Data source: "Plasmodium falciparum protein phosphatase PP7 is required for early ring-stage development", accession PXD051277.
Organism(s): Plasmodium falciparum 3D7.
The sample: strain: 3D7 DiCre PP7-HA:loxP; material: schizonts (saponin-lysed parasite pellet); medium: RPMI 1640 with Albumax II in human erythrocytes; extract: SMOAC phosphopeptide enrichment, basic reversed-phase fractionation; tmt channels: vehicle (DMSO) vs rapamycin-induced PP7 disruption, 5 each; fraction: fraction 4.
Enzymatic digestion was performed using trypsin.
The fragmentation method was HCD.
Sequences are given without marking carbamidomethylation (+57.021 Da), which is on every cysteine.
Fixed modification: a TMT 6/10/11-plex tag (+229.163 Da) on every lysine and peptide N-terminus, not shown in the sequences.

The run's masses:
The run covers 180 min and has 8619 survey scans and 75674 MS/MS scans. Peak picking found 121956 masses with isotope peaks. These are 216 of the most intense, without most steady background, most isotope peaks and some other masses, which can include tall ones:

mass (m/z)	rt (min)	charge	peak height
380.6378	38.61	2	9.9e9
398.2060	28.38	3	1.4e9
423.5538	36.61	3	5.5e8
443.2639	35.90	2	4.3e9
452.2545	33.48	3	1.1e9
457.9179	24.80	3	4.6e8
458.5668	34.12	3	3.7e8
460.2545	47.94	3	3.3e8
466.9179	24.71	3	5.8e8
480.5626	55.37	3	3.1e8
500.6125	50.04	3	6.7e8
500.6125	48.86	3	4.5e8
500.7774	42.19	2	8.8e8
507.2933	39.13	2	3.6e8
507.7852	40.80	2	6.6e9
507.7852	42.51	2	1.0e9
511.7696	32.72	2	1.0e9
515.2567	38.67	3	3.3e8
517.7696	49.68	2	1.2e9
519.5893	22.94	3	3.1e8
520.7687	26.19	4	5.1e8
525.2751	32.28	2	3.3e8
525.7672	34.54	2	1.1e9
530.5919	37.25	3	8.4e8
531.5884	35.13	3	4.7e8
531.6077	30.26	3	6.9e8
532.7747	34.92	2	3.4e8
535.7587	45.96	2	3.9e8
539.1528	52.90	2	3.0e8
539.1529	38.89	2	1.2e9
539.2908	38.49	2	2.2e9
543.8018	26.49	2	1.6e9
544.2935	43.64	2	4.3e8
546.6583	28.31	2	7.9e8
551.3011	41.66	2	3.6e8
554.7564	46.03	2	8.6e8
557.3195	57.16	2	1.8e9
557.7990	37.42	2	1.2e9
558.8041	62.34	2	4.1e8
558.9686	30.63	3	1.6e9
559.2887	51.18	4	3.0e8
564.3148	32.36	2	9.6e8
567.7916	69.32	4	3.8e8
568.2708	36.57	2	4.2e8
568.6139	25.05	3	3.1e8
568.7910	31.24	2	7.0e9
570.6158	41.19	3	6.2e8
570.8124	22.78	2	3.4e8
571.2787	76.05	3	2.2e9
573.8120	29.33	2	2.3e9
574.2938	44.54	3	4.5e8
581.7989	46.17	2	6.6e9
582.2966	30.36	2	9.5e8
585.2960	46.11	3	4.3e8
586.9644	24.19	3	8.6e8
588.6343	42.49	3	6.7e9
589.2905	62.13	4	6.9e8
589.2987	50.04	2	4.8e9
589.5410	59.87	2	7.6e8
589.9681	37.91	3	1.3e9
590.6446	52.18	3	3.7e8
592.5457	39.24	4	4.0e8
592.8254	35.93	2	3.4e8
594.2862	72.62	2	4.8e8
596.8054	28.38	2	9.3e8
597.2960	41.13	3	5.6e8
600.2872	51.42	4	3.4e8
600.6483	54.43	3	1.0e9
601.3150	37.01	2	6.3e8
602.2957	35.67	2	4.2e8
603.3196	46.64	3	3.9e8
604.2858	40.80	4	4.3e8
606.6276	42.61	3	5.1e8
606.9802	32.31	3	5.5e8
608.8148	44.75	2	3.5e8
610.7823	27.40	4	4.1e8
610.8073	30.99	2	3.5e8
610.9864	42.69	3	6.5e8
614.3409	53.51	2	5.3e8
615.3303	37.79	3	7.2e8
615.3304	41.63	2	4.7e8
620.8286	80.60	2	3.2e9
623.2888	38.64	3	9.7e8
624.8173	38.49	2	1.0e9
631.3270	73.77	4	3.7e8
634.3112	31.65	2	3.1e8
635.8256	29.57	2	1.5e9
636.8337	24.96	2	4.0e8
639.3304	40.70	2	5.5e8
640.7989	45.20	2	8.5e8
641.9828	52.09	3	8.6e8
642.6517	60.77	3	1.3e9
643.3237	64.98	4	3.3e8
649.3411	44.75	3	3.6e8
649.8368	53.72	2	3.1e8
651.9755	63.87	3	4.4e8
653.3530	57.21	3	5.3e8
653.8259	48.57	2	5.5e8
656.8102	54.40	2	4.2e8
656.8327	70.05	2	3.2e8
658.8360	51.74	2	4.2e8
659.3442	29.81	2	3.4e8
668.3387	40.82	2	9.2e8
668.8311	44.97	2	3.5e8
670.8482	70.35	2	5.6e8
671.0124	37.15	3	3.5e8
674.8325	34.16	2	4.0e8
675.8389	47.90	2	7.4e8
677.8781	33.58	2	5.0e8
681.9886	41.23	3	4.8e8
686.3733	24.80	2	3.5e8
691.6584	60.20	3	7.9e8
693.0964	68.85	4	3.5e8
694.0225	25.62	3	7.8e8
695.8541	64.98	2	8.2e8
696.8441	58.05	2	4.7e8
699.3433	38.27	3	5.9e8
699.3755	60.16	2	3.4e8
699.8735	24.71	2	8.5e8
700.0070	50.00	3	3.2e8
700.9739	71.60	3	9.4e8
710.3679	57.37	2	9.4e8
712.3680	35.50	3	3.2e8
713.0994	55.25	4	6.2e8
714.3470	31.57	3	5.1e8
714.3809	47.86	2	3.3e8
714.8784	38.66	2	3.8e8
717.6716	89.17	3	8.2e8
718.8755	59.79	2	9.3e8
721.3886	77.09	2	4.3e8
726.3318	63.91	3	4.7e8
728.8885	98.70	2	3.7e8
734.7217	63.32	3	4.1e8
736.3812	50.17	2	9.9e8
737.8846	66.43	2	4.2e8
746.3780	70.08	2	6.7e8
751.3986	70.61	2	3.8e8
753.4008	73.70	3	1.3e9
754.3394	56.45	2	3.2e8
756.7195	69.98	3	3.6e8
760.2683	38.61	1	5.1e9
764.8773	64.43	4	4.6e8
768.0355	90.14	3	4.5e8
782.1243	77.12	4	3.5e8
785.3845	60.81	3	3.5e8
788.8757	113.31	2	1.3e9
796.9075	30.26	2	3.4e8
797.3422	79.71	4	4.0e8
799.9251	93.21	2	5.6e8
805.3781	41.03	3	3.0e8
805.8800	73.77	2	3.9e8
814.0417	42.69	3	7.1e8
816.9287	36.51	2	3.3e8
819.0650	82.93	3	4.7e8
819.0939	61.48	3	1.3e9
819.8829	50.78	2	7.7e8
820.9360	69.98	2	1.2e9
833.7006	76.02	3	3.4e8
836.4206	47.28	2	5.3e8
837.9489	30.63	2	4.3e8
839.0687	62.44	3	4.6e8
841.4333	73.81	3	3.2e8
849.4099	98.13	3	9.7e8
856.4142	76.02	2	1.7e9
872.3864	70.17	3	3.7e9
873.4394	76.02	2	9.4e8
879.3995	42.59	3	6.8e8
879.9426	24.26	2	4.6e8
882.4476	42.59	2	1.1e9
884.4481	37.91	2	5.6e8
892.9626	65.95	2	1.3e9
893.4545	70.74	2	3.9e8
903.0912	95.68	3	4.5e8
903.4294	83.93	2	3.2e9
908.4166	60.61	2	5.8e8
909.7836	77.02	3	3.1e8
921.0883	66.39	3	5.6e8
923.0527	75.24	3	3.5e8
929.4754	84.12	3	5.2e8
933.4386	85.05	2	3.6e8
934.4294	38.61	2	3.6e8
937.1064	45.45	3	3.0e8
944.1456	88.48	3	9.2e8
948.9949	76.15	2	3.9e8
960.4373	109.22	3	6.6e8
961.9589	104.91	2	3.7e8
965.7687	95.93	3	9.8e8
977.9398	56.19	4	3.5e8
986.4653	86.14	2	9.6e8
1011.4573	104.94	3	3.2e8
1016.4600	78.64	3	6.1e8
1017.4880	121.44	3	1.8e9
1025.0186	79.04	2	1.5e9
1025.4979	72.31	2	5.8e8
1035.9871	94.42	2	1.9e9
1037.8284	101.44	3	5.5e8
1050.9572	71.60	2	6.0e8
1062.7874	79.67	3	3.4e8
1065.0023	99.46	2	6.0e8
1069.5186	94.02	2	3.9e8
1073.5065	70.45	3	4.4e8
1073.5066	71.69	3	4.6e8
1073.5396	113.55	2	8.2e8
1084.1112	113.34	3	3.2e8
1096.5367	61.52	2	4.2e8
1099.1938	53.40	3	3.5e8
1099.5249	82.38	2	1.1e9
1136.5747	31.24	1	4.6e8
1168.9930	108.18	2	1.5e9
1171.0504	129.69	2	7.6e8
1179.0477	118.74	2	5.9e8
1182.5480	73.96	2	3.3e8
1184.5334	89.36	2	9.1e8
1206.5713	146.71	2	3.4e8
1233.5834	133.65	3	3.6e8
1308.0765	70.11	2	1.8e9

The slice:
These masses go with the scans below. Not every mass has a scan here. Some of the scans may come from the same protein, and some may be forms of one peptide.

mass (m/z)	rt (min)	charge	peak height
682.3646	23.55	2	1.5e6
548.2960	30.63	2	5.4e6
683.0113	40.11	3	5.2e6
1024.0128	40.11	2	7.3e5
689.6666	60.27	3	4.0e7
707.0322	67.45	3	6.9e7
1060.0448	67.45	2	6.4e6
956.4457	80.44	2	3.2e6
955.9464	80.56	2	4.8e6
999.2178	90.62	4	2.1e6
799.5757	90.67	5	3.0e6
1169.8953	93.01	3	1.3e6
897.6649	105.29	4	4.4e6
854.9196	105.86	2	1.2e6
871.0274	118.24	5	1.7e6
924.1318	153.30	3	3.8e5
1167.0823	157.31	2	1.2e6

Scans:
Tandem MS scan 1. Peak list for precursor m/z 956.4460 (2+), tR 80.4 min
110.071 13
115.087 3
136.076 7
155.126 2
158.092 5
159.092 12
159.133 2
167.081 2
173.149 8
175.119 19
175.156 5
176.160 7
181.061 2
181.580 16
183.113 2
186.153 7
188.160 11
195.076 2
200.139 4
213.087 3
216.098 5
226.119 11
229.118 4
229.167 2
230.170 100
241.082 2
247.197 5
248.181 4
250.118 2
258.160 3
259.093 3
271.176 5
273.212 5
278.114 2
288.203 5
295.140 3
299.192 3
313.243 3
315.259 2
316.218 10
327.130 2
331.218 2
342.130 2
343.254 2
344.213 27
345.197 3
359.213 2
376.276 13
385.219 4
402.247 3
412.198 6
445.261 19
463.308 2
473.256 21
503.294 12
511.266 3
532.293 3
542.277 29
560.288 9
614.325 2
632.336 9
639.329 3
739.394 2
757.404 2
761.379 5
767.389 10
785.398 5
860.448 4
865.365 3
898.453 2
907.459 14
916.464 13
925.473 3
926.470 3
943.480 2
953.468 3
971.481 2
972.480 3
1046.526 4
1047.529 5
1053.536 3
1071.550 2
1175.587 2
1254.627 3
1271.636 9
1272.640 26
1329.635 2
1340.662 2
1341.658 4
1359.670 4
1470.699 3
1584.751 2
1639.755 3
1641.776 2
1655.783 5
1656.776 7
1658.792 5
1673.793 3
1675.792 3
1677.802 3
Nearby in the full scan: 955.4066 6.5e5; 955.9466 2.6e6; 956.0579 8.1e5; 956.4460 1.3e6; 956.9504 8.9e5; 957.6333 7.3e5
Fragment annotation:
230.170: intact tag
542.277: b3-H3PO4
344.213: b1
1272.640: y10 13C
473.256: b2
445.261: a2
175.119: y1
503.294: y4
159.092: imm. W
767.389: b5-H3PO4
316.218: a1
632.336: y5
1271.636: y10
412.198: internal-PQW
158.092: y1-NH3
1047.529: y8 13C
288.203: y2
271.176: y2-NH3
761.379: y6
385.219: y3-NH3
860.448: y7
1341.658: y11-H3PO4 13C
1046.526: y8
953.468: b6-H3PO4
865.365: b5
402.247: y3
511.266: internal-PQWV
639.329: b4-H3PO4
614.325: y5-H2O
1340.662: y11-H3PO4
Proposed sequence: NES[Phospho]PQWVEETNIR picked at isotope +1
Match confidence: 99%
Protein: Heterochromatin protein 1 (PF3D7_1220900, Q8I5K4)

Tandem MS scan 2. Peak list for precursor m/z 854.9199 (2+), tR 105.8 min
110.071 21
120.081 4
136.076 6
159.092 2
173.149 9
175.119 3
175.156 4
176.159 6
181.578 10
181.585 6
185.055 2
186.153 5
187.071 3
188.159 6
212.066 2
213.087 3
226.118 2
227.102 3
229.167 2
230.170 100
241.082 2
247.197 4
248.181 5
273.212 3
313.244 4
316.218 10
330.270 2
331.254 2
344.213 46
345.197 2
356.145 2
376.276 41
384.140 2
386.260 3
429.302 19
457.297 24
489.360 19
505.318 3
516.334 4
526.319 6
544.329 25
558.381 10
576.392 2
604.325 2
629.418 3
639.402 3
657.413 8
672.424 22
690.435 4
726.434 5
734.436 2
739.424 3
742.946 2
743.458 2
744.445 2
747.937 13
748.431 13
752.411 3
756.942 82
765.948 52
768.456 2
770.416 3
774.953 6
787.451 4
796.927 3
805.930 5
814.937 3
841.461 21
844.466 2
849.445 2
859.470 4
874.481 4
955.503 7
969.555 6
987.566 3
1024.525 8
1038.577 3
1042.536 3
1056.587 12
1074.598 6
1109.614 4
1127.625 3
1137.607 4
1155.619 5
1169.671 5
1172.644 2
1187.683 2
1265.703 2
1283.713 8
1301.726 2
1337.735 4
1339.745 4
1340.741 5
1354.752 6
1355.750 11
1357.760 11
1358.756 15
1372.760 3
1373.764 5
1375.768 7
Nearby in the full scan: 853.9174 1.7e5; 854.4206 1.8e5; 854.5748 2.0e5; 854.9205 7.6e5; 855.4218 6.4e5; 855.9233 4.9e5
Fragment annotation:
230.170: intact tag
344.213: b1
376.276: y1
544.329: b3
457.297: b2
672.424: y4-H3PO4
841.461: b6-H3PO4
429.302: a2
489.360: y2
316.218: a1
558.381: y3-H3PO4
657.413: b4
955.503: b7-H3PO4
526.319: b3-H2O
726.434: b5-H3PO4
805.930: precursor-H3PO4++
787.451: y5-H3PO4
516.334: a3
629.418: a4
639.402: b4-H2O
Proposed sequence: NLSLS[Phospho]DNS[Phospho]LK
Match confidence: 80%
Competing matches: NLS[Phospho]LSDNS[Phospho]LK (prob. 20%)
Protein: Heterochromatin protein 1 (PF3D7_1220900, Q8I5K4)

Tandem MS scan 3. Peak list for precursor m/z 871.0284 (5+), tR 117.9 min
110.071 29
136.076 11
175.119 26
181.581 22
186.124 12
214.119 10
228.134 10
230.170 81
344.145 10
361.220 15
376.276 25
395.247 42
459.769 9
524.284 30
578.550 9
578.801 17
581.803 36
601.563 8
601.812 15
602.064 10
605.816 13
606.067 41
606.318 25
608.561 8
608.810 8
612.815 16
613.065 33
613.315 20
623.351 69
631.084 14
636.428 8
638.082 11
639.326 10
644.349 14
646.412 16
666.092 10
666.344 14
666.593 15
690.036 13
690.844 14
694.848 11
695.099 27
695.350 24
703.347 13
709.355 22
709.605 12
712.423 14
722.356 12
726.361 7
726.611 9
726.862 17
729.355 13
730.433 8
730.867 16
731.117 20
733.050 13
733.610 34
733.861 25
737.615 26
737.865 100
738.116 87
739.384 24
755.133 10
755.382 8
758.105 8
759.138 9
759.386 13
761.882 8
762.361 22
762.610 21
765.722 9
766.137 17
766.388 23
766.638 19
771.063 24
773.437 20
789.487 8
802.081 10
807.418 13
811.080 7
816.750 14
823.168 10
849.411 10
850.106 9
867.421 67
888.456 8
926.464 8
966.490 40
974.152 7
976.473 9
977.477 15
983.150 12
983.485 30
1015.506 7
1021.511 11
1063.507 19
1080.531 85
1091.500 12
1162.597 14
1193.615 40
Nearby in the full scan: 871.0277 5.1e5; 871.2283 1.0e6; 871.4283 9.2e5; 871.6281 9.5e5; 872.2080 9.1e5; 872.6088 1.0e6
Fragment annotation:
1080.531: y9
230.170: intact tag
623.351: y5
867.421: y7
395.247: b3++
966.490: y8
1193.615: y10
581.803: b6++
524.284: y4
110.071: imm. H
175.119: y1
739.384: y13++
1063.507: y9-NH3
730.867: y13-NH3++
361.220: y3
1162.597: b6
703.347: b8++
729.355: y19+++
136.076: imm. Y
344.145: internal-VED
849.411: b15+++
459.769: b4++
789.487: b3
Proposed sequence: KSDEEDNES[Phospho]VKHENHVNDGNLLNVEDVYSVR
Match confidence: 98%
Protein: Heterochromatin protein 1 (PF3D7_1220900, Q8I5K4)

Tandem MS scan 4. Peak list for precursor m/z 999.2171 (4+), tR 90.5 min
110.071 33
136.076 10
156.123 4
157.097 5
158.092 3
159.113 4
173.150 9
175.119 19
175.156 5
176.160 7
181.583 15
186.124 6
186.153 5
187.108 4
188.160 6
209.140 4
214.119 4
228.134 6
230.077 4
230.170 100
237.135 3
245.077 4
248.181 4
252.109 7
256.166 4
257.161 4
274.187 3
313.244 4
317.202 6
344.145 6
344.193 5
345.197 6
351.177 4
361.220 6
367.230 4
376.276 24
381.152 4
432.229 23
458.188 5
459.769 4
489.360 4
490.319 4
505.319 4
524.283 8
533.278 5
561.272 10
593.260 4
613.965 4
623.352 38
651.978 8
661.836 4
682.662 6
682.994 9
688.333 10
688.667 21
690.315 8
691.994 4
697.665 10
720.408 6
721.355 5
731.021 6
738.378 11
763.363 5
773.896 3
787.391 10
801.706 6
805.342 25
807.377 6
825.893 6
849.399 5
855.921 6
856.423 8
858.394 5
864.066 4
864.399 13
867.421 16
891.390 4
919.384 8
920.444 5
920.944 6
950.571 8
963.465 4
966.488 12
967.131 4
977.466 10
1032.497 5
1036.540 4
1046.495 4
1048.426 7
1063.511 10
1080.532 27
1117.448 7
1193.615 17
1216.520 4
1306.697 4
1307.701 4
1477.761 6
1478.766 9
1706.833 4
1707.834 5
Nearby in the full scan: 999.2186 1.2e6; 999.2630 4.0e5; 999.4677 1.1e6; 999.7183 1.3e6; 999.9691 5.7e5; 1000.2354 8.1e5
Against scan 3, this peptide measures about 357.27 Da lighter. Recurring here: scan 3's y1, y3, y4, y5, y7, y8, y9 and y10. Moved by the same mass: that scan's b3 to 432.229 (b2 here), b6 to 805.342 (b5 here).
Fragment annotation:
230.170: intact tag
623.352: y5
110.071: imm. H
1080.532: y9
805.342: b5
432.229: b2
175.119: y1
1193.615: y10
867.421: y7
966.488: y8
738.378: y6
136.076: imm. Y
787.391: b10-H3PO4++
561.272: b3
1063.511: y9-NH3
977.466: b13-H3PO4++
1478.766: y13 13C
690.315: b4
919.384: b6
856.423: b11-H3PO4++ 13C
524.283: y4
1048.426: b7
252.109: internal-NH
1117.448: b8-H3PO4
920.944: b12-H3PO4++ 13C
344.145: internal-VED
855.921: b11-H3PO4++
317.202: b1
228.134: internal-NL
186.124: internal-VN-CO
1477.761: y13
361.220: y3
344.193: y3-NH3
920.444: b12-H3PO4++
1707.834: y15 13C
533.278: a3
458.188: internal-NVED
721.355: y6-NH3
245.077: internal-DE
209.140: internal-HV-CO
214.119: internal-VN
1307.701: y11 13C
1706.833: y15
381.152: internal-HEN
230.077: internal-DN
1216.520: b9-H3PO4
1306.697: y11
351.177: internal-NHV
187.108: internal-SV
963.465: y17-NH3++
257.161: y2-NH3
891.390: a6
159.113: internal-SV-CO
158.092: y1-NH3
274.187: y2
237.135: internal-HV
Proposed sequence: SDEEDNES[Phospho]VKHENHVNDGNLLNVEDVYSVR
Match confidence: 99%
Protein: Heterochromatin protein 1 (PF3D7_1220900, Q8I5K4)

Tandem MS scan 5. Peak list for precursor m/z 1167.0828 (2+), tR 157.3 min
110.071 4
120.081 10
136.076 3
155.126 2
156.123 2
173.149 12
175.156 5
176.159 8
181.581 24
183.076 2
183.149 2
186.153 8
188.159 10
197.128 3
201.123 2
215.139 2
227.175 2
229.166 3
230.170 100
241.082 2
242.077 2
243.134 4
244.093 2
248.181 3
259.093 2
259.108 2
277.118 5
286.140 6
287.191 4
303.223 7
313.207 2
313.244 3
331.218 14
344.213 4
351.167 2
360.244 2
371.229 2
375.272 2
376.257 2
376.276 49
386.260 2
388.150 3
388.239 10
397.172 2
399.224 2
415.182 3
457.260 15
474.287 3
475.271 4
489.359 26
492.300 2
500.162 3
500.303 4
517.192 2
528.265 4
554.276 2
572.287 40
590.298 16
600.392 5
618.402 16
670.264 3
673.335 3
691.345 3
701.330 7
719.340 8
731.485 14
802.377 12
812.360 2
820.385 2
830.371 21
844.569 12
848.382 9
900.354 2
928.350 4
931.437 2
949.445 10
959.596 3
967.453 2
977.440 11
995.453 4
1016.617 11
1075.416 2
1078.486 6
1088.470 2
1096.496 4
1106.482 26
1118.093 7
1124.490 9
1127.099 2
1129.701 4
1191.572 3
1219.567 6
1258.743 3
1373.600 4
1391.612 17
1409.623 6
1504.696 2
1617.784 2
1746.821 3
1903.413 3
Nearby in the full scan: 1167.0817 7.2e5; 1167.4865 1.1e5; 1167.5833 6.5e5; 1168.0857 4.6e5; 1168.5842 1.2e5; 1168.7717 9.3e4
Fragment annotation:
230.170: intact tag
376.276: y1
572.287: b4-H3PO4
1106.482: b8-H3PO4
489.359: y2
830.371: b6-H3PO4
1391.612: b11-H3PO4
618.402: y3
457.260: b3-H3PO4
331.218: b1
731.485: y4
844.569: y5
977.440: b7-H3PO4
1016.617: y7
388.239: b2
120.081: imm. F
701.330: b5-H3PO4
303.223: a1
1118.093: precursor-H3PO4++
286.140: internal-IGD
1219.567: b9-H3PO4
277.118: internal-EF
600.392: y3-H2O
928.350: b6
1129.701: y8
243.134: internal-EI
959.596: y6
670.264: b4
1258.743: y9
415.182: internal-EIGD
1746.821: b14-H3PO4
1504.696: b12-H3PO4
215.139: internal-EI-CO
360.244: a2
399.224: internal-IGDI
900.354: a6
1617.784: b13-H3PO4
241.082: internal-EE-H2O
259.093: internal-EE
1075.416: b7
259.108: internal-EF-H2O
227.175: internal-IL
Proposed sequence: TGS[Phospho]DEEFEIGDILEIK
Match confidence: 99%
Protein: Heterochromatin protein 1 (PF3D7_1220900, Q8I5K4)

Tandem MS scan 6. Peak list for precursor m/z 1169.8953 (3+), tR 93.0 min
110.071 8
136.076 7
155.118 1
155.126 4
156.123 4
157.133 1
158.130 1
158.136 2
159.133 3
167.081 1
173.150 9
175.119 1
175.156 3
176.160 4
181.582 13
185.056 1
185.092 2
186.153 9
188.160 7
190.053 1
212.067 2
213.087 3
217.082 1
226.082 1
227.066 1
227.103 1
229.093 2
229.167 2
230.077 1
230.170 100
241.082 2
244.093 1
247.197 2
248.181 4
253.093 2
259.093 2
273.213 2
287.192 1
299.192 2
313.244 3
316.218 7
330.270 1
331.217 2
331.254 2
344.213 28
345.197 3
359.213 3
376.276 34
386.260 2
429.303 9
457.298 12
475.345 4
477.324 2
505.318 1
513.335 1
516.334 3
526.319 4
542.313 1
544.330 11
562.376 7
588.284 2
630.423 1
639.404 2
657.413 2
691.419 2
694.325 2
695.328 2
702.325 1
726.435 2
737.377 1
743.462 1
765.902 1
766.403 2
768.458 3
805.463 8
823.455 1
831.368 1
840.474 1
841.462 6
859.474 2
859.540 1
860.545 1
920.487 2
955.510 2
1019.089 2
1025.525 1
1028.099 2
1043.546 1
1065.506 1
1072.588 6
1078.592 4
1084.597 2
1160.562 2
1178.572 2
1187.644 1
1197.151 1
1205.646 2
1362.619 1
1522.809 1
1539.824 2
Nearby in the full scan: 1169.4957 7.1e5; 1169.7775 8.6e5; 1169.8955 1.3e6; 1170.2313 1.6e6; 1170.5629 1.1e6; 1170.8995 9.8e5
Fragment annotation:
230.170: intact tag
376.276: y1
344.213: b1
457.298: b2
544.330: b3
429.303: a2
805.463: y5
562.376: y3
316.218: a1
841.462: b6-H3PO4
526.319: b3-H2O
475.345: y2
516.334: a3
657.413: b4
691.419: y4
955.510: b7-H3PO4
1178.572: y8
1160.562: y8-H2O
639.404: b4-H2O
726.435: b5-H3PO4
920.487: y6
1362.619: y10-H3PO4
Proposed sequence: NLSLS[Phospho]DNS[Phospho]LKKS[Phospho]DEEDNESVK
Match confidence: 90%
Protein: Heterochromatin protein 1 (PF3D7_1220900, Q8I5K4)

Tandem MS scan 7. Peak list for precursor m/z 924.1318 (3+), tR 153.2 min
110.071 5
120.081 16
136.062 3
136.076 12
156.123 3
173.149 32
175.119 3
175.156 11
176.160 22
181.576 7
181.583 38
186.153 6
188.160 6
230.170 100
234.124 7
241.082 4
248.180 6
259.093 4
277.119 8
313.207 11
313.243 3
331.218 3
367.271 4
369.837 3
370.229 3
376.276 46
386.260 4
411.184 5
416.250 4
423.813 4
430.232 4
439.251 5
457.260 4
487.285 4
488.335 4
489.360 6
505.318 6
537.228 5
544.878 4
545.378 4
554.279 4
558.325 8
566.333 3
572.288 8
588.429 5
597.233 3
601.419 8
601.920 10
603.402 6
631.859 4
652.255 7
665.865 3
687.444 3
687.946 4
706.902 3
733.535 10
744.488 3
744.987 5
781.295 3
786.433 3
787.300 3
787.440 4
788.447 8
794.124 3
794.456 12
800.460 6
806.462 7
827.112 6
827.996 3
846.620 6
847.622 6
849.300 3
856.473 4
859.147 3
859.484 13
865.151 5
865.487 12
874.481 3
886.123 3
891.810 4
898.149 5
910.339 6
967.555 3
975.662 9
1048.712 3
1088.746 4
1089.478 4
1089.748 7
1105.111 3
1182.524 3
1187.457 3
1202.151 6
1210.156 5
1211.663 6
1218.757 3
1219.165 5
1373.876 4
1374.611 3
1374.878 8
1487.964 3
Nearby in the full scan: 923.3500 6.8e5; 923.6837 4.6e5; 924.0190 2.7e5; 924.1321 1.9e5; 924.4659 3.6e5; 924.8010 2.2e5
Fragment annotation:
230.170: intact tag
376.276: y1
120.081: imm. F
733.535: y2
601.920: y6++ 13C
975.662: y4
601.419: y6++
652.255: b4-H3PO4
847.622: y3 13C
846.620: y3
910.339: b6-H3PO4
411.184: b1
537.228: b3-H3PO4
1373.876: y8
545.378: y5++ 13C
1088.746: y5
423.813: y3++
488.335: y4++
687.946: y8++ 13C
367.271: y2++
544.878: y5++
370.229: b2-H3PO4
781.295: b5-H3PO4
687.444: y8++
Proposed sequence: T[Phospho]GS[Phospho]DEEFEIGDILEIKK
Match confidence: 99%
Protein: Heterochromatin protein 1 (PF3D7_1220900, Q8I5K4)

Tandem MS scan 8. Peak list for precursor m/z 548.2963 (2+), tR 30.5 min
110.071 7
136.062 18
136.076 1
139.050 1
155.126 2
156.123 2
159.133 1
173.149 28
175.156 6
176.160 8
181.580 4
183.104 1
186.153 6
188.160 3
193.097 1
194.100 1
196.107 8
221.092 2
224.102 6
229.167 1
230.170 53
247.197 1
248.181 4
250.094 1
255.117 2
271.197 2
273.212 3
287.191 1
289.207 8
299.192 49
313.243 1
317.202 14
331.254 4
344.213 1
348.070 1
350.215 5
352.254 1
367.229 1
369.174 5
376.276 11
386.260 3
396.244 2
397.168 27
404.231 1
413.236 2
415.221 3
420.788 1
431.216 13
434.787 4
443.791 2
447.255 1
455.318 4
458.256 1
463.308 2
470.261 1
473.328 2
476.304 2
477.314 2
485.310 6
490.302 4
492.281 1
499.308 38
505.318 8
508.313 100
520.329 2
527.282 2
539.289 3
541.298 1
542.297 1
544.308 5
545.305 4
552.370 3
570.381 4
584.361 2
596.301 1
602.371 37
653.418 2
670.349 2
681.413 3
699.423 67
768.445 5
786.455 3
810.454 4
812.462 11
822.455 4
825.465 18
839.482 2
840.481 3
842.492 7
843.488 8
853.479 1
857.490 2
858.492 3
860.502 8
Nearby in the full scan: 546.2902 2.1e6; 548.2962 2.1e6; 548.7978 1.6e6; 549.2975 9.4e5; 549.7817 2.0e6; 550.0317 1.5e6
Fragment annotation:
699.423: y6
230.170: intact tag
499.308: y4
397.168: b1
369.174: a1
350.215: y6++
681.413: y6-H2O
539.289: precursor-H2O++
Proposed sequence: S[Phospho]SLAPRR
Match confidence: 50%
Competing matches: something else (prob. 50%)
Protein: Heterochromatin protein 1 (PF3D7_1220900, Q8I5K4), if the peptide is right

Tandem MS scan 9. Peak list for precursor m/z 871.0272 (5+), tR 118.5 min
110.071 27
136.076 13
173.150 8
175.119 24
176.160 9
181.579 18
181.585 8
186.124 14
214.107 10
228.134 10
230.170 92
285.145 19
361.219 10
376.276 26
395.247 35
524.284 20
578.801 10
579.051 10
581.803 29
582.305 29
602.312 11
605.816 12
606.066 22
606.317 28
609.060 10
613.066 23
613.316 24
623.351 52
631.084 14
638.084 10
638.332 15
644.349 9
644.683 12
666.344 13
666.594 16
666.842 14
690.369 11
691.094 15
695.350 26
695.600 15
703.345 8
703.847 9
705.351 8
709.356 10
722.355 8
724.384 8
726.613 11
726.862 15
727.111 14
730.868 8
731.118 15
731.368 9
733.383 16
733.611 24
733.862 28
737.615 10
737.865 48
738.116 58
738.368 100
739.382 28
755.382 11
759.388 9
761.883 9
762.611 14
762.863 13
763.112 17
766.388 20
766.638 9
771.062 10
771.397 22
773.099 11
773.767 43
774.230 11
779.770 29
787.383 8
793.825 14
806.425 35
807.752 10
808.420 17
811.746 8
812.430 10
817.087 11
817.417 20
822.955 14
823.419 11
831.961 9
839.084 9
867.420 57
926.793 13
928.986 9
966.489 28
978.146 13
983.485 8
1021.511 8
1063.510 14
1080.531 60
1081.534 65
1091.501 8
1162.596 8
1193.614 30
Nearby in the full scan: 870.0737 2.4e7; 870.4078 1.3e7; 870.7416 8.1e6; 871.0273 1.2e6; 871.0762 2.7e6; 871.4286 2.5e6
The same precursor as scan 3. The peaks in common include scan 3's y3, y4, y5, y7, y8, y9, y10 and y13++.
Fragment annotation:
230.170: intact tag
1081.534: y9 13C
1080.531: y9
867.420: y7
623.351: y5
395.247: b3++
1193.614: y10
582.305: b6++ 13C
581.803: b6++
966.489: y8
739.382: y13++
110.071: imm. H
175.119: y1
524.284: y4
1063.510: y9-NH3
136.076: imm. Y
361.219: y3
703.847: b8++ 13C
731.368: y13-NH3++ 13C
703.345: b8++
1162.596: b6
730.868: y13-NH3++
787.383: b10-H3PO4++
Proposed sequence: KSDEEDNES[Phospho]VKHENHVNDGNLLNVEDVYSVR
Match confidence: 98%
Protein: Heterochromatin protein 1 (PF3D7_1220900, Q8I5K4)

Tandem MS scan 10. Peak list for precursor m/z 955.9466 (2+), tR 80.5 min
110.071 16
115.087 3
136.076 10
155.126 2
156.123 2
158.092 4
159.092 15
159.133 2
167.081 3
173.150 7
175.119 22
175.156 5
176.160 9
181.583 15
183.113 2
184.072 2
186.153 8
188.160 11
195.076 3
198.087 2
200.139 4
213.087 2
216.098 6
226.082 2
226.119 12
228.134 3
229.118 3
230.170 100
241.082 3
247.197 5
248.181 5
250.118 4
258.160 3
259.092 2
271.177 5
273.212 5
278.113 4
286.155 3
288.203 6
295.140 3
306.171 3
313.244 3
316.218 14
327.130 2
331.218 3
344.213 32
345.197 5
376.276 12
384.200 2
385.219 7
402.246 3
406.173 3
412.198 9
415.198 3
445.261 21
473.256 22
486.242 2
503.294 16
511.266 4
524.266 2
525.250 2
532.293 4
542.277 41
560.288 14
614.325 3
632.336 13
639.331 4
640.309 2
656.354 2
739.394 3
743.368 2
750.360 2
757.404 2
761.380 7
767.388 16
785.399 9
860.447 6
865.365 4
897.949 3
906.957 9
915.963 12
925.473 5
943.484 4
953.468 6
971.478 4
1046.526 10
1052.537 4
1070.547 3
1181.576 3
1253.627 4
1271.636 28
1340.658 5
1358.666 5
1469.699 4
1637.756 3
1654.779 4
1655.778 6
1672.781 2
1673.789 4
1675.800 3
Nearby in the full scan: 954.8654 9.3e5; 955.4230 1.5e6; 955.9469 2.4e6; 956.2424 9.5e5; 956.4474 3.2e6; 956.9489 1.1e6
Fragment annotation:
230.170: intact tag
542.277: b3-H3PO4
344.213: b1
1271.636: y10
175.119: y1
473.256: b2
445.261: a2
503.294: y4
767.388: b5-H3PO4
159.092: imm. W
316.218: a1
632.336: y5
226.119: internal-PQ
1046.526: y8
412.198: internal-PQW
906.957: precursor-H3PO4++
761.380: y6
385.219: y3-NH3
860.447: y7
288.203: y2
216.098: internal-TN
953.468: b6-H3PO4
1340.658: y11-H3PO4
271.177: y2-NH3
639.331: b4-H3PO4
200.139: internal-NI-CO
511.266: internal-PQWV
1469.699: y12-H3PO4
1052.537: b7-H3PO4
158.092: y1-NH3
865.365: b5
1253.627: y10-H2O
258.160: internal-WV-CO
402.246: y3
1181.576: b8-H3PO4
228.134: internal-NI
241.082: internal-EE-H2O
614.325: y5-H2O
229.118: internal-VE
286.155: internal-WV
415.198: internal-WVE
640.309: internal-PQWVE
198.087: internal-TN-H2O
743.368: y6-H2O
259.092: internal-EE
Proposed sequence: NES[Phospho]PQWVEETNIR
Match confidence: 99%
Protein: Heterochromatin protein 1 (PF3D7_1220900, Q8I5K4)

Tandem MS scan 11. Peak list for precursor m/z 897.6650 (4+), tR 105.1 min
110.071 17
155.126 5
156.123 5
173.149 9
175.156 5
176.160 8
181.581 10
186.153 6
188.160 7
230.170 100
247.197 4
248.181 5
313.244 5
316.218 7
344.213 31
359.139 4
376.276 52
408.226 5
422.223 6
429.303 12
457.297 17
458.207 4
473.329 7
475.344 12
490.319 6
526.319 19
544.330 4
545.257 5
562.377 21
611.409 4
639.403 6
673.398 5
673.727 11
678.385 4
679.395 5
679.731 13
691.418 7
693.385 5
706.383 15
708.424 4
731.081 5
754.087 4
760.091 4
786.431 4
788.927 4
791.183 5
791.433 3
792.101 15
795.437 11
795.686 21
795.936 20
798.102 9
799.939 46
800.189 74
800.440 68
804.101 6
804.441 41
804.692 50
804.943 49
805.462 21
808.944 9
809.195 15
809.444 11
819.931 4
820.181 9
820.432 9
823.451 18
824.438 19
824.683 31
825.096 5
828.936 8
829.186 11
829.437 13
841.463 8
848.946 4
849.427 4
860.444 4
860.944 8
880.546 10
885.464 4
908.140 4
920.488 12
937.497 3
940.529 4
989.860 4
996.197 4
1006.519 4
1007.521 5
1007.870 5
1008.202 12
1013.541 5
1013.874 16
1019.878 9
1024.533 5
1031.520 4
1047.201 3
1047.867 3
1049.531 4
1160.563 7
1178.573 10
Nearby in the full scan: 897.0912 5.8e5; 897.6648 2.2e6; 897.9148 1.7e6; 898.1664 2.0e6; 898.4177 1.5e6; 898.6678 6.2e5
Fragment annotation:
230.170: intact tag
376.276: y1
344.213: b1
805.462: y5
562.377: y3
526.319: b3-H3PO4
457.297: b2
475.344: y2
920.488: y6
429.303: a2
1178.573: y8
1160.563: y8-H2O
691.418: y4
316.218: a1
639.403: b4-H3PO4
1049.531: y7
860.444: y11-H3PO4++
1031.520: y7-H2O
Proposed sequence: NLS[Phospho]LS[Phospho]DNS[Phospho]LKKS[Phospho]DEEDNESVK
Match confidence: 45%
Competing matches: something else (prob. 55%)
Protein: Heterochromatin protein 1 (PF3D7_1220900, Q8I5K4), if the peptide is right

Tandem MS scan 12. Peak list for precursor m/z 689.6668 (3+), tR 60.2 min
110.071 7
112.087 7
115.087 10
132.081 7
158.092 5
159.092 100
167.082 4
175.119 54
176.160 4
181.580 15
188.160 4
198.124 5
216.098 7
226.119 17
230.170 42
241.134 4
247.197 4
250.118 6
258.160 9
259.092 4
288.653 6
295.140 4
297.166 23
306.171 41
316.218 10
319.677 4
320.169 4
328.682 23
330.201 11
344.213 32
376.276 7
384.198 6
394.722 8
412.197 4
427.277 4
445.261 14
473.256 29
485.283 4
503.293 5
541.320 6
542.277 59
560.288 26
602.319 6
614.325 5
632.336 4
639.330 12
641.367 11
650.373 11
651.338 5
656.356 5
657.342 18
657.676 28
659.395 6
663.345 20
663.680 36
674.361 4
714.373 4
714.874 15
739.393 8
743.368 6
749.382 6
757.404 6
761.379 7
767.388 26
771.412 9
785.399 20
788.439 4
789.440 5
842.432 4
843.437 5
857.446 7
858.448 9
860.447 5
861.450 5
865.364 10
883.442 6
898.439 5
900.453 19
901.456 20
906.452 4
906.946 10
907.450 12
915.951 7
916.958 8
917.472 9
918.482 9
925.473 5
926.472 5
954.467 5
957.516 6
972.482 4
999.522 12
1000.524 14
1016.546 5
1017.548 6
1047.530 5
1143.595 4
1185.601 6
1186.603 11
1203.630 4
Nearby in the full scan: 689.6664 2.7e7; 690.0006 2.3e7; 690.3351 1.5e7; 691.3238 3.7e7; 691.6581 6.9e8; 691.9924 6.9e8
Against scan 10, this peptide measures about 156.10 Da heavier. Shared peaks include that scan's b1, b2, b5 and y1. Shifted by that mass: scan 10's y4 to 659.395 (y5 here), y5 to 788.439 (y6 here), y6 to 917.472 (y7 here), y7 to 1016.546 (y8 here).
Fragment annotation:
159.092: imm. W
542.277: b3-H3PO4
175.119: y1
230.170: intact tag
344.213: b1
473.256: b2
767.388: b5-H3PO4
901.456: y7-NH3 13C
900.453: y7-NH3
226.119: internal-PQ
1000.524: y8-NH3 13C
445.261: a2
639.330: b4-H3PO4
999.522: y8-NH3
330.201: y5++
316.218: a1
865.364: b5
918.482: y7 13C
917.472: y7
771.412: y6-NH3
394.722: y6++
112.087: imm. R-NH3
216.098: internal-TN
659.395: y5
1185.601: y9-NH3
541.320: y4-NH3
158.092: y1-NH3
198.124: internal-PQ-CO
1016.546: y8
788.439: y6
714.373: y11++
412.197: internal-PQW
259.092: internal-EE
427.277: y3-NH3
485.283: internal-TNIR
Proposed sequence: NES[Phospho]PQWVEETNIRR
Match confidence: 99%
Protein: Heterochromatin protein 1 (PF3D7_1220900, Q8I5K4)

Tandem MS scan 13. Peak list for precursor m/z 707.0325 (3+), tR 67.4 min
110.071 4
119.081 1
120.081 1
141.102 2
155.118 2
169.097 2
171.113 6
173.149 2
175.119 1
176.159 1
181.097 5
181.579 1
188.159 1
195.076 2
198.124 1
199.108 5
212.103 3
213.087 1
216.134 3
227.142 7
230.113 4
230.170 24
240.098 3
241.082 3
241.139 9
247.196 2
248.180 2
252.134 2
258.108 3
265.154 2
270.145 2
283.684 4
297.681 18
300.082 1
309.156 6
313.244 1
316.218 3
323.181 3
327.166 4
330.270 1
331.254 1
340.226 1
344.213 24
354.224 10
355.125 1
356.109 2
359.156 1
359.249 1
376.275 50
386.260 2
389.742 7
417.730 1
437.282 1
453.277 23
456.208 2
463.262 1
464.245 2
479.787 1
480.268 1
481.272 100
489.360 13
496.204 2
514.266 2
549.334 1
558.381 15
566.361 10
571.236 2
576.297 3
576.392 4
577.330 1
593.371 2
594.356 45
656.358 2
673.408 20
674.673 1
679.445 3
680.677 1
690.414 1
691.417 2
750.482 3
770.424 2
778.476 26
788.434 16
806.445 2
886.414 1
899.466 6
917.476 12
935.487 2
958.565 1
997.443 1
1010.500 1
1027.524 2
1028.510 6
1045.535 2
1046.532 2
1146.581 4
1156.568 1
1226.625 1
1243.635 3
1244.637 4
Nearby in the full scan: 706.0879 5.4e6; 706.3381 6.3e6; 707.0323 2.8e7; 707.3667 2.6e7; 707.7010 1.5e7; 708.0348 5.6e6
Fragment annotation:
481.272: b2
376.275: y1
594.356: b3
778.476: b5
344.213: b1
230.170: intact tag
453.277: a2
673.408: y4-H3PO4
297.681: b3++
788.434: y5-H3PO4
558.381: y3-H3PO4
489.360: y2
917.476: y6-H3PO4
566.361: a3
354.224: b4++
241.139: b2++
389.742: b5++
309.156: internal-PTQ-H2O
171.113: internal-PT-CO
181.097: internal-PT-H2O
199.108: internal-PT
327.166: internal-PTQ
230.113: internal-TQ
110.071: imm. H
1146.581: y8-H3PO4
1244.637: y9-H3PO4 13C
750.482: a5
1243.635: y9-H3PO4
316.218: a1
258.108: internal-QE
212.103: internal-TQ-H2O
240.098: internal-QE-H2O
1046.532: y7-H3PO4 13C
270.145: internal-APT
1045.535: y7-H3PO4
252.134: internal-APT-H2O
456.208: internal-PTQE
141.102: internal-AP-CO
169.097: internal-AP
571.236: internal-PTQED
464.245: b2-NH3
656.358: y3
690.414: b4-NH3
958.565: b7-H2O
886.414: y5
997.443: y6-H2O
577.330: b3-NH3
479.787: b7-H2O++
359.156: internal-TQE
359.249: y1-NH3
463.262: b2-H2O
Proposed sequence: NHILAPTQEDDS[Phospho]IK
Match confidence: 80%
Competing matches: NHILAPT[Phospho]QEDDSIK (prob. 20%)
Protein: Heterochromatin protein 1 (PF3D7_1220900, Q8I5K4)

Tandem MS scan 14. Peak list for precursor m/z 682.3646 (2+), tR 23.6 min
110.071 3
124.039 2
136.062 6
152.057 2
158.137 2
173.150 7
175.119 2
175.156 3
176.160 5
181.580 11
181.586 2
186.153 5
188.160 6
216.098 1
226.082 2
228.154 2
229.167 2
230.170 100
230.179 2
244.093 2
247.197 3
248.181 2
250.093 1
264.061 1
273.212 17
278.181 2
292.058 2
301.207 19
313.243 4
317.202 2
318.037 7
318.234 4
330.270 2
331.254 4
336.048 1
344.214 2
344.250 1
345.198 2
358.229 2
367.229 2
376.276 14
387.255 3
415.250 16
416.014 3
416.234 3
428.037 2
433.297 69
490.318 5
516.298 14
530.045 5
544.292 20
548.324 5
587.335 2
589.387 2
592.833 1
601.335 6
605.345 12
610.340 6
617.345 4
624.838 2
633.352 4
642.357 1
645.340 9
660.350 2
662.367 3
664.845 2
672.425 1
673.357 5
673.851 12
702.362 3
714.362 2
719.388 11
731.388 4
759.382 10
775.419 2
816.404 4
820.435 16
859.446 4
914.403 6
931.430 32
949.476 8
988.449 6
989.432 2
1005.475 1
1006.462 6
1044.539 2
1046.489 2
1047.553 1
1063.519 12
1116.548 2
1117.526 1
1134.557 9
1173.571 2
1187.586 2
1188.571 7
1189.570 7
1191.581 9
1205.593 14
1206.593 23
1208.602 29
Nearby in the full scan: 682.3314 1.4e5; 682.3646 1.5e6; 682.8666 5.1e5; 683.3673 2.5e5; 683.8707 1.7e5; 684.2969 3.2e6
Fragment annotation:
230.170: intact tag
433.297: y2
931.430: b7
544.292: b3
301.207: b1
273.212: a1
415.250: b2
820.435: y6
516.298: a3
376.276: y1
605.345: y4
673.851: precursor-NH3++
1063.519: y8
719.388: y5
759.382: b5
645.340: b4
949.476: y7
914.403: b7-NH3
988.449: b8
673.357: precursor-H2O++
548.324: y3
617.345: a4
816.404: b6
731.388: a5
387.255: a2
702.362: y5-NH3
1046.489: y8-NH3
226.082: internal-NE-H2O
244.093: internal-NE
587.335: y4-H2O
216.098: internal-TN
Proposed sequence: ANETNGDGK
Match confidence: 99%
Protein: Heterochromatin protein 1 (PF3D7_1220900, Q8I5K4)

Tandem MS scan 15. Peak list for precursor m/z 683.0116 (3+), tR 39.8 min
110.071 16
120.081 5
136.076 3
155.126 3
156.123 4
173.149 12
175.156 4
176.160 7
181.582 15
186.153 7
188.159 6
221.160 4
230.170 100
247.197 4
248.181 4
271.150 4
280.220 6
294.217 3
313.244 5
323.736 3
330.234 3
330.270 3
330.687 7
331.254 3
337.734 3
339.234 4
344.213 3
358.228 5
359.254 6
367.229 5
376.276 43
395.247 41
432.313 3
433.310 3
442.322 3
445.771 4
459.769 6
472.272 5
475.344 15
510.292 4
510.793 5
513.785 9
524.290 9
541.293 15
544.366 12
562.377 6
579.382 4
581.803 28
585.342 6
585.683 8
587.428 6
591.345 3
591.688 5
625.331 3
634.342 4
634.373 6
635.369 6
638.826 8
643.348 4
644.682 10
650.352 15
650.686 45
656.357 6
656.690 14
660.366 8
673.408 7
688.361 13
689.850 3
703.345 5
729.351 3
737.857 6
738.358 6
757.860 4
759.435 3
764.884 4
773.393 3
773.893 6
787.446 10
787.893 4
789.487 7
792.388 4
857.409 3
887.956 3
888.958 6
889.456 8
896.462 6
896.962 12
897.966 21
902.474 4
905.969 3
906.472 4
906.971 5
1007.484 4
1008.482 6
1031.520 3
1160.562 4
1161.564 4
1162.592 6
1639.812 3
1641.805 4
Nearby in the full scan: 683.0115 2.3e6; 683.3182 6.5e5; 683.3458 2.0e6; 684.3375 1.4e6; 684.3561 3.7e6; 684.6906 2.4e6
Relative to scan 9, the neutral mass is about 2304.09 Da lighter. The peaks in common include scan 9's b3++, b6, b6++ and b8++.
Fragment annotation:
230.170: intact tag
376.276: y1
395.247: b3++
581.803: b6++
475.344: y2
650.352: precursor-H3PO4+++
544.366: y3-H3PO4
787.446: y5-H3PO4
524.290: b5++
638.826: b7++
673.408: y4-H3PO4
789.487: b3
459.769: b4++
738.358: b9-H3PO4++ 13C
737.857: b9-H3PO4++
1162.592: b6
587.428: b1
703.345: b8++
1161.564: y8-H3PO4 13C
1160.562: y8-H3PO4
902.474: y6-H3PO4
294.217: b1++
337.734: b2++
1031.520: y7-H3PO4
Proposed sequence: KSDEEDNES[Phospho]VK
Match confidence: 99%
Protein: Heterochromatin protein 1 (PF3D7_1220900, Q8I5K4)

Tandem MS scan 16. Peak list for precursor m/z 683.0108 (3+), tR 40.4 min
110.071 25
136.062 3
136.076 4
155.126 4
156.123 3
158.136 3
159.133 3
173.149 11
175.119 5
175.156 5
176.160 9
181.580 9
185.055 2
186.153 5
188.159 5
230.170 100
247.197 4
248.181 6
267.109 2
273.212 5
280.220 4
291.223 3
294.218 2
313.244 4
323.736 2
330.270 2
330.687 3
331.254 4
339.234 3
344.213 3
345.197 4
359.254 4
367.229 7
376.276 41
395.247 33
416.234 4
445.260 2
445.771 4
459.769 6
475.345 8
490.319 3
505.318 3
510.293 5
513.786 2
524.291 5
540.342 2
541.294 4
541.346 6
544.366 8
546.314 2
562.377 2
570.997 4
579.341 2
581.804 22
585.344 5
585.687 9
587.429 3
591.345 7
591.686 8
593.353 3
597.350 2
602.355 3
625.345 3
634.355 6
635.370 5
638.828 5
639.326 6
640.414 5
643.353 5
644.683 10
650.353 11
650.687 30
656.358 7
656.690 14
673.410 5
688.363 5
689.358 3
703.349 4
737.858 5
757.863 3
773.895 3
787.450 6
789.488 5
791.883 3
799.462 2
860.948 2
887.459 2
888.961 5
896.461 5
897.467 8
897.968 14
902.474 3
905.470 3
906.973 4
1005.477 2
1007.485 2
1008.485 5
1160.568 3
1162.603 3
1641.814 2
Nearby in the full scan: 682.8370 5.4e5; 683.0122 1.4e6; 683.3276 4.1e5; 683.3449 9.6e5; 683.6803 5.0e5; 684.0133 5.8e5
Same precursor as scan 15. Recurring here: that scan's b4++, b5++, b6, b6++, b7++, b8++, y1 and y2.
Fragment annotation:
230.170: intact tag
376.276: y1
395.247: b3++
581.804: b6++
650.353: precursor-H3PO4+++
475.345: y2
544.366: y3-H3PO4
639.326: b7++ 13C
459.769: b4++
787.450: y5-H3PO4
524.291: b5++
673.410: y4-H3PO4
638.828: b7++
789.488: b3
737.858: b9-H3PO4++
703.349: b8++
359.254: y1-NH3
1162.603: b6
1160.568: y8-H3PO4
587.429: b1
902.474: y6-H3PO4
294.218: b1++
Proposed sequence: KSDEEDNES[Phospho]VK
Match confidence: 99%
Protein: Heterochromatin protein 1 (PF3D7_1220900, Q8I5K4)

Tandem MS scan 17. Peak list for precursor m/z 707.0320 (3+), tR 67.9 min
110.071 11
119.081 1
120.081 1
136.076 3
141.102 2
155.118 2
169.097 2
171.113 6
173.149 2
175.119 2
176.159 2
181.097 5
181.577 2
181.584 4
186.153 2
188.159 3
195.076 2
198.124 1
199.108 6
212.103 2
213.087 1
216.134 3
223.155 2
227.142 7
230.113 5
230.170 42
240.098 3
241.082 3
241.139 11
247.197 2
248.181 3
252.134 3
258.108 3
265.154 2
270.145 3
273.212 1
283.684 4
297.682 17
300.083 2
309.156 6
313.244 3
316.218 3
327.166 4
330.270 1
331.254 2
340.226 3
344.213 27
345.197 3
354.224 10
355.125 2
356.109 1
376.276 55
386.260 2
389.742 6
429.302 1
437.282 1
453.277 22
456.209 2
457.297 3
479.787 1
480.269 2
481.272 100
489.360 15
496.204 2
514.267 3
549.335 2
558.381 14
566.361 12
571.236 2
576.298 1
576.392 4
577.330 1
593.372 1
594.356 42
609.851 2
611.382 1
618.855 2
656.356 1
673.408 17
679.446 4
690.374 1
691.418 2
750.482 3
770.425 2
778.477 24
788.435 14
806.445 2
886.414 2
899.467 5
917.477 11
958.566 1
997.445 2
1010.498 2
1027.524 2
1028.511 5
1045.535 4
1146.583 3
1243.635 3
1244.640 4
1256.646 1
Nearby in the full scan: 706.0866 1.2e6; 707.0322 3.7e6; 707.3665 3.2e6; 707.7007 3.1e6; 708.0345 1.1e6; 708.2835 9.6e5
Fragment annotation:
481.272: b2
376.276: y1
594.356: b3
230.170: intact tag
344.213: b1
778.477: b5
453.277: a2
297.682: b3++
673.408: y4-H3PO4
489.360: y2
558.381: y3-H3PO4
788.435: y5-H3PO4
566.361: a3
110.071: imm. H
241.139: b2++
917.477: y6-H3PO4
354.224: b4++
389.742: b5++
309.156: internal-PTQ-H2O
199.108: internal-PT
171.113: internal-PT-CO
181.097: internal-PT-H2O
230.113: internal-TQ
327.166: internal-PTQ
1045.535: y7-H3PO4
1244.640: y9-H3PO4 13C
316.218: a1
1146.583: y8-H3PO4
1243.635: y9-H3PO4
240.098: internal-QE-H2O
258.108: internal-QE
270.145: internal-APT
750.482: a5
252.134: internal-APT-H2O
212.103: internal-TQ-H2O
456.209: internal-PTQE
571.236: internal-PTQED
169.097: internal-AP
141.102: internal-AP-CO
997.445: y6-H2O
886.414: y5
958.566: b7-H2O
577.330: b3-NH3
479.787: b7-H2O++
656.356: y3
Proposed sequence: NHILAPTQEDDS[Phospho]IK
Match confidence: 98%
Protein: Heterochromatin protein 1 (PF3D7_1220900, Q8I5K4)

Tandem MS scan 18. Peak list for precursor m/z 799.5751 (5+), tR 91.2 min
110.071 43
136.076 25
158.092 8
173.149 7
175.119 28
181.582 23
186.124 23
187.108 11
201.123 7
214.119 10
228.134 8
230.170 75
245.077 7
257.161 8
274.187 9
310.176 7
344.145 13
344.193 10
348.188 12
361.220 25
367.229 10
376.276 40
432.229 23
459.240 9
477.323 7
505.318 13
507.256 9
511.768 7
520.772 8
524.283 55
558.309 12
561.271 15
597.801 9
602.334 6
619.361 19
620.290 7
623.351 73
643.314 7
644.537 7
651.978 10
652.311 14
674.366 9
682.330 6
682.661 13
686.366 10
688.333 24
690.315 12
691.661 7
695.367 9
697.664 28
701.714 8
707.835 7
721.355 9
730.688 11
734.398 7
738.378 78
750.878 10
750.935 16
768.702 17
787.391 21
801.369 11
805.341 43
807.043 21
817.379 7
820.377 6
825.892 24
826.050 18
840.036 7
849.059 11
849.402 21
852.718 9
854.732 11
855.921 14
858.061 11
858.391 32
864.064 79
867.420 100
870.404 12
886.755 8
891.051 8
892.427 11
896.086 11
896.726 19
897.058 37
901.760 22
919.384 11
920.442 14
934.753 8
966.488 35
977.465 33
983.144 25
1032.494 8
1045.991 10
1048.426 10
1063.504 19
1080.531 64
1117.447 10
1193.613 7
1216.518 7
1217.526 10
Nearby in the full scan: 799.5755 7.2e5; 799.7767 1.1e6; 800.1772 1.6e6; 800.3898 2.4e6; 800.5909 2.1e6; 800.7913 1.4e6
The same neutral mass as scan 4, in a different charge state. Shared peaks include that scan's y3, y4, y5, y6, y7, y8, y9 and y10.
Fragment annotation:
867.420: y7
738.378: y6
230.170: intact tag
623.351: y5
1080.531: y9
524.283: y4
805.341: b5
110.071: imm. H
897.058: b19+++ 13C
966.488: y8
977.465: b13-H3PO4++
175.119: y1
361.220: y3
136.076: imm. Y
186.124: internal-VN-CO
432.229: b2
849.402: y7-H2O
787.391: b10-H3PO4++
896.726: b19+++
1063.504: y9-NH3
561.271: b3
855.921: b11-H3PO4++
920.442: b12-H3PO4++
344.145: internal-VED
690.315: b4
919.384: b6
187.108: internal-SV
1045.991: b14-H3PO4++
1048.426: b7
214.119: internal-VN
344.193: y3-NH3
1117.447: b8-H3PO4
1217.526: b9-H3PO4 13C
507.256: y4-NH3
721.355: y6-NH3
274.187: y2
257.161: y2-NH3
158.092: y1-NH3
228.134: internal-NL
245.077: internal-DE
1193.613: y10
1216.518: b9-H3PO4
Proposed sequence: SDEEDNES[Phospho]VKHENHVNDGNLLNVEDVYSVR
Match confidence: 99%
Protein: Heterochromatin protein 1 (PF3D7_1220900, Q8I5K4)

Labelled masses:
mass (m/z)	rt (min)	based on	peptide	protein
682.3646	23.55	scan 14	ANETNGDGK	Heterochromatin protein 1 (Q8I5K4)
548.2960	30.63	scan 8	S[Phospho]SLAPRR (only a guess)	Heterochromatin protein 1 (Q8I5K4), if the peptide is right
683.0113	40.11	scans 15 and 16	KSDEEDNES[Phospho]VK	Heterochromatin protein 1 (Q8I5K4)
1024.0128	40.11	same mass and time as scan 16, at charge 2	KSDEEDNES[Phospho]VK	Heterochromatin protein 1 (Q8I5K4)
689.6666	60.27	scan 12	NES[Phospho]PQWVEETNIRR	Heterochromatin protein 1 (Q8I5K4)
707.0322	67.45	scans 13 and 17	NHILAPTQEDDS[Phospho]IK	Heterochromatin protein 1 (Q8I5K4)
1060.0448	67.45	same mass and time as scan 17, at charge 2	NHILAPTQEDDS[Phospho]IK	Heterochromatin protein 1 (Q8I5K4)
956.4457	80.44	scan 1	NES[Phospho]PQWVEETNIR picked at isotope +1	Heterochromatin protein 1 (Q8I5K4)
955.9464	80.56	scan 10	NES[Phospho]PQWVEETNIR	Heterochromatin protein 1 (Q8I5K4)
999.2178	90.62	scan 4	SDEEDNES[Phospho]VKHENHVNDGNLLNVEDVYSVR	Heterochromatin protein 1 (Q8I5K4)
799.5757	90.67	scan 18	SDEEDNES[Phospho]VKHENHVNDGNLLNVEDVYSVR	Heterochromatin protein 1 (Q8I5K4)
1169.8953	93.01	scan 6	NLSLS[Phospho]DNS[Phospho]LKKS[Phospho]DEEDNESVK	Heterochromatin protein 1 (Q8I5K4)
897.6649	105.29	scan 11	NLS[Phospho]LS[Phospho]DNS[Phospho]LKKS[Phospho]DEEDNESVK (only a guess)	Heterochromatin protein 1 (Q8I5K4), if the peptide is right
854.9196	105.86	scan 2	NLSLS[Phospho]DNS[Phospho]LK (site uncertain)	Heterochromatin protein 1 (Q8I5K4)
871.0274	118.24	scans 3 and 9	KSDEEDNES[Phospho]VKHENHVNDGNLLNVEDVYSVR	Heterochromatin protein 1 (Q8I5K4)
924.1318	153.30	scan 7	T[Phospho]GS[Phospho]DEEFEIGDILEIKK	Heterochromatin protein 1 (Q8I5K4)
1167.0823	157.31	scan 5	TGS[Phospho]DEEFEIGDILEIK	Heterochromatin protein 1 (Q8I5K4)

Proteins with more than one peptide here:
- Scans 1, 2, 3, 4, 5, 6, 7, 9, 10, 12, 13, 14, 15, 16, 17 and 18: 11 peptides of Heterochromatin protein 1 (PF3D7_1220900, Q8I5K4). These scans cover residues 2-18, 66-74, 78-91, 118-158 and 172-185 of its 266 residues. Scans 8 and 11 may belong here too.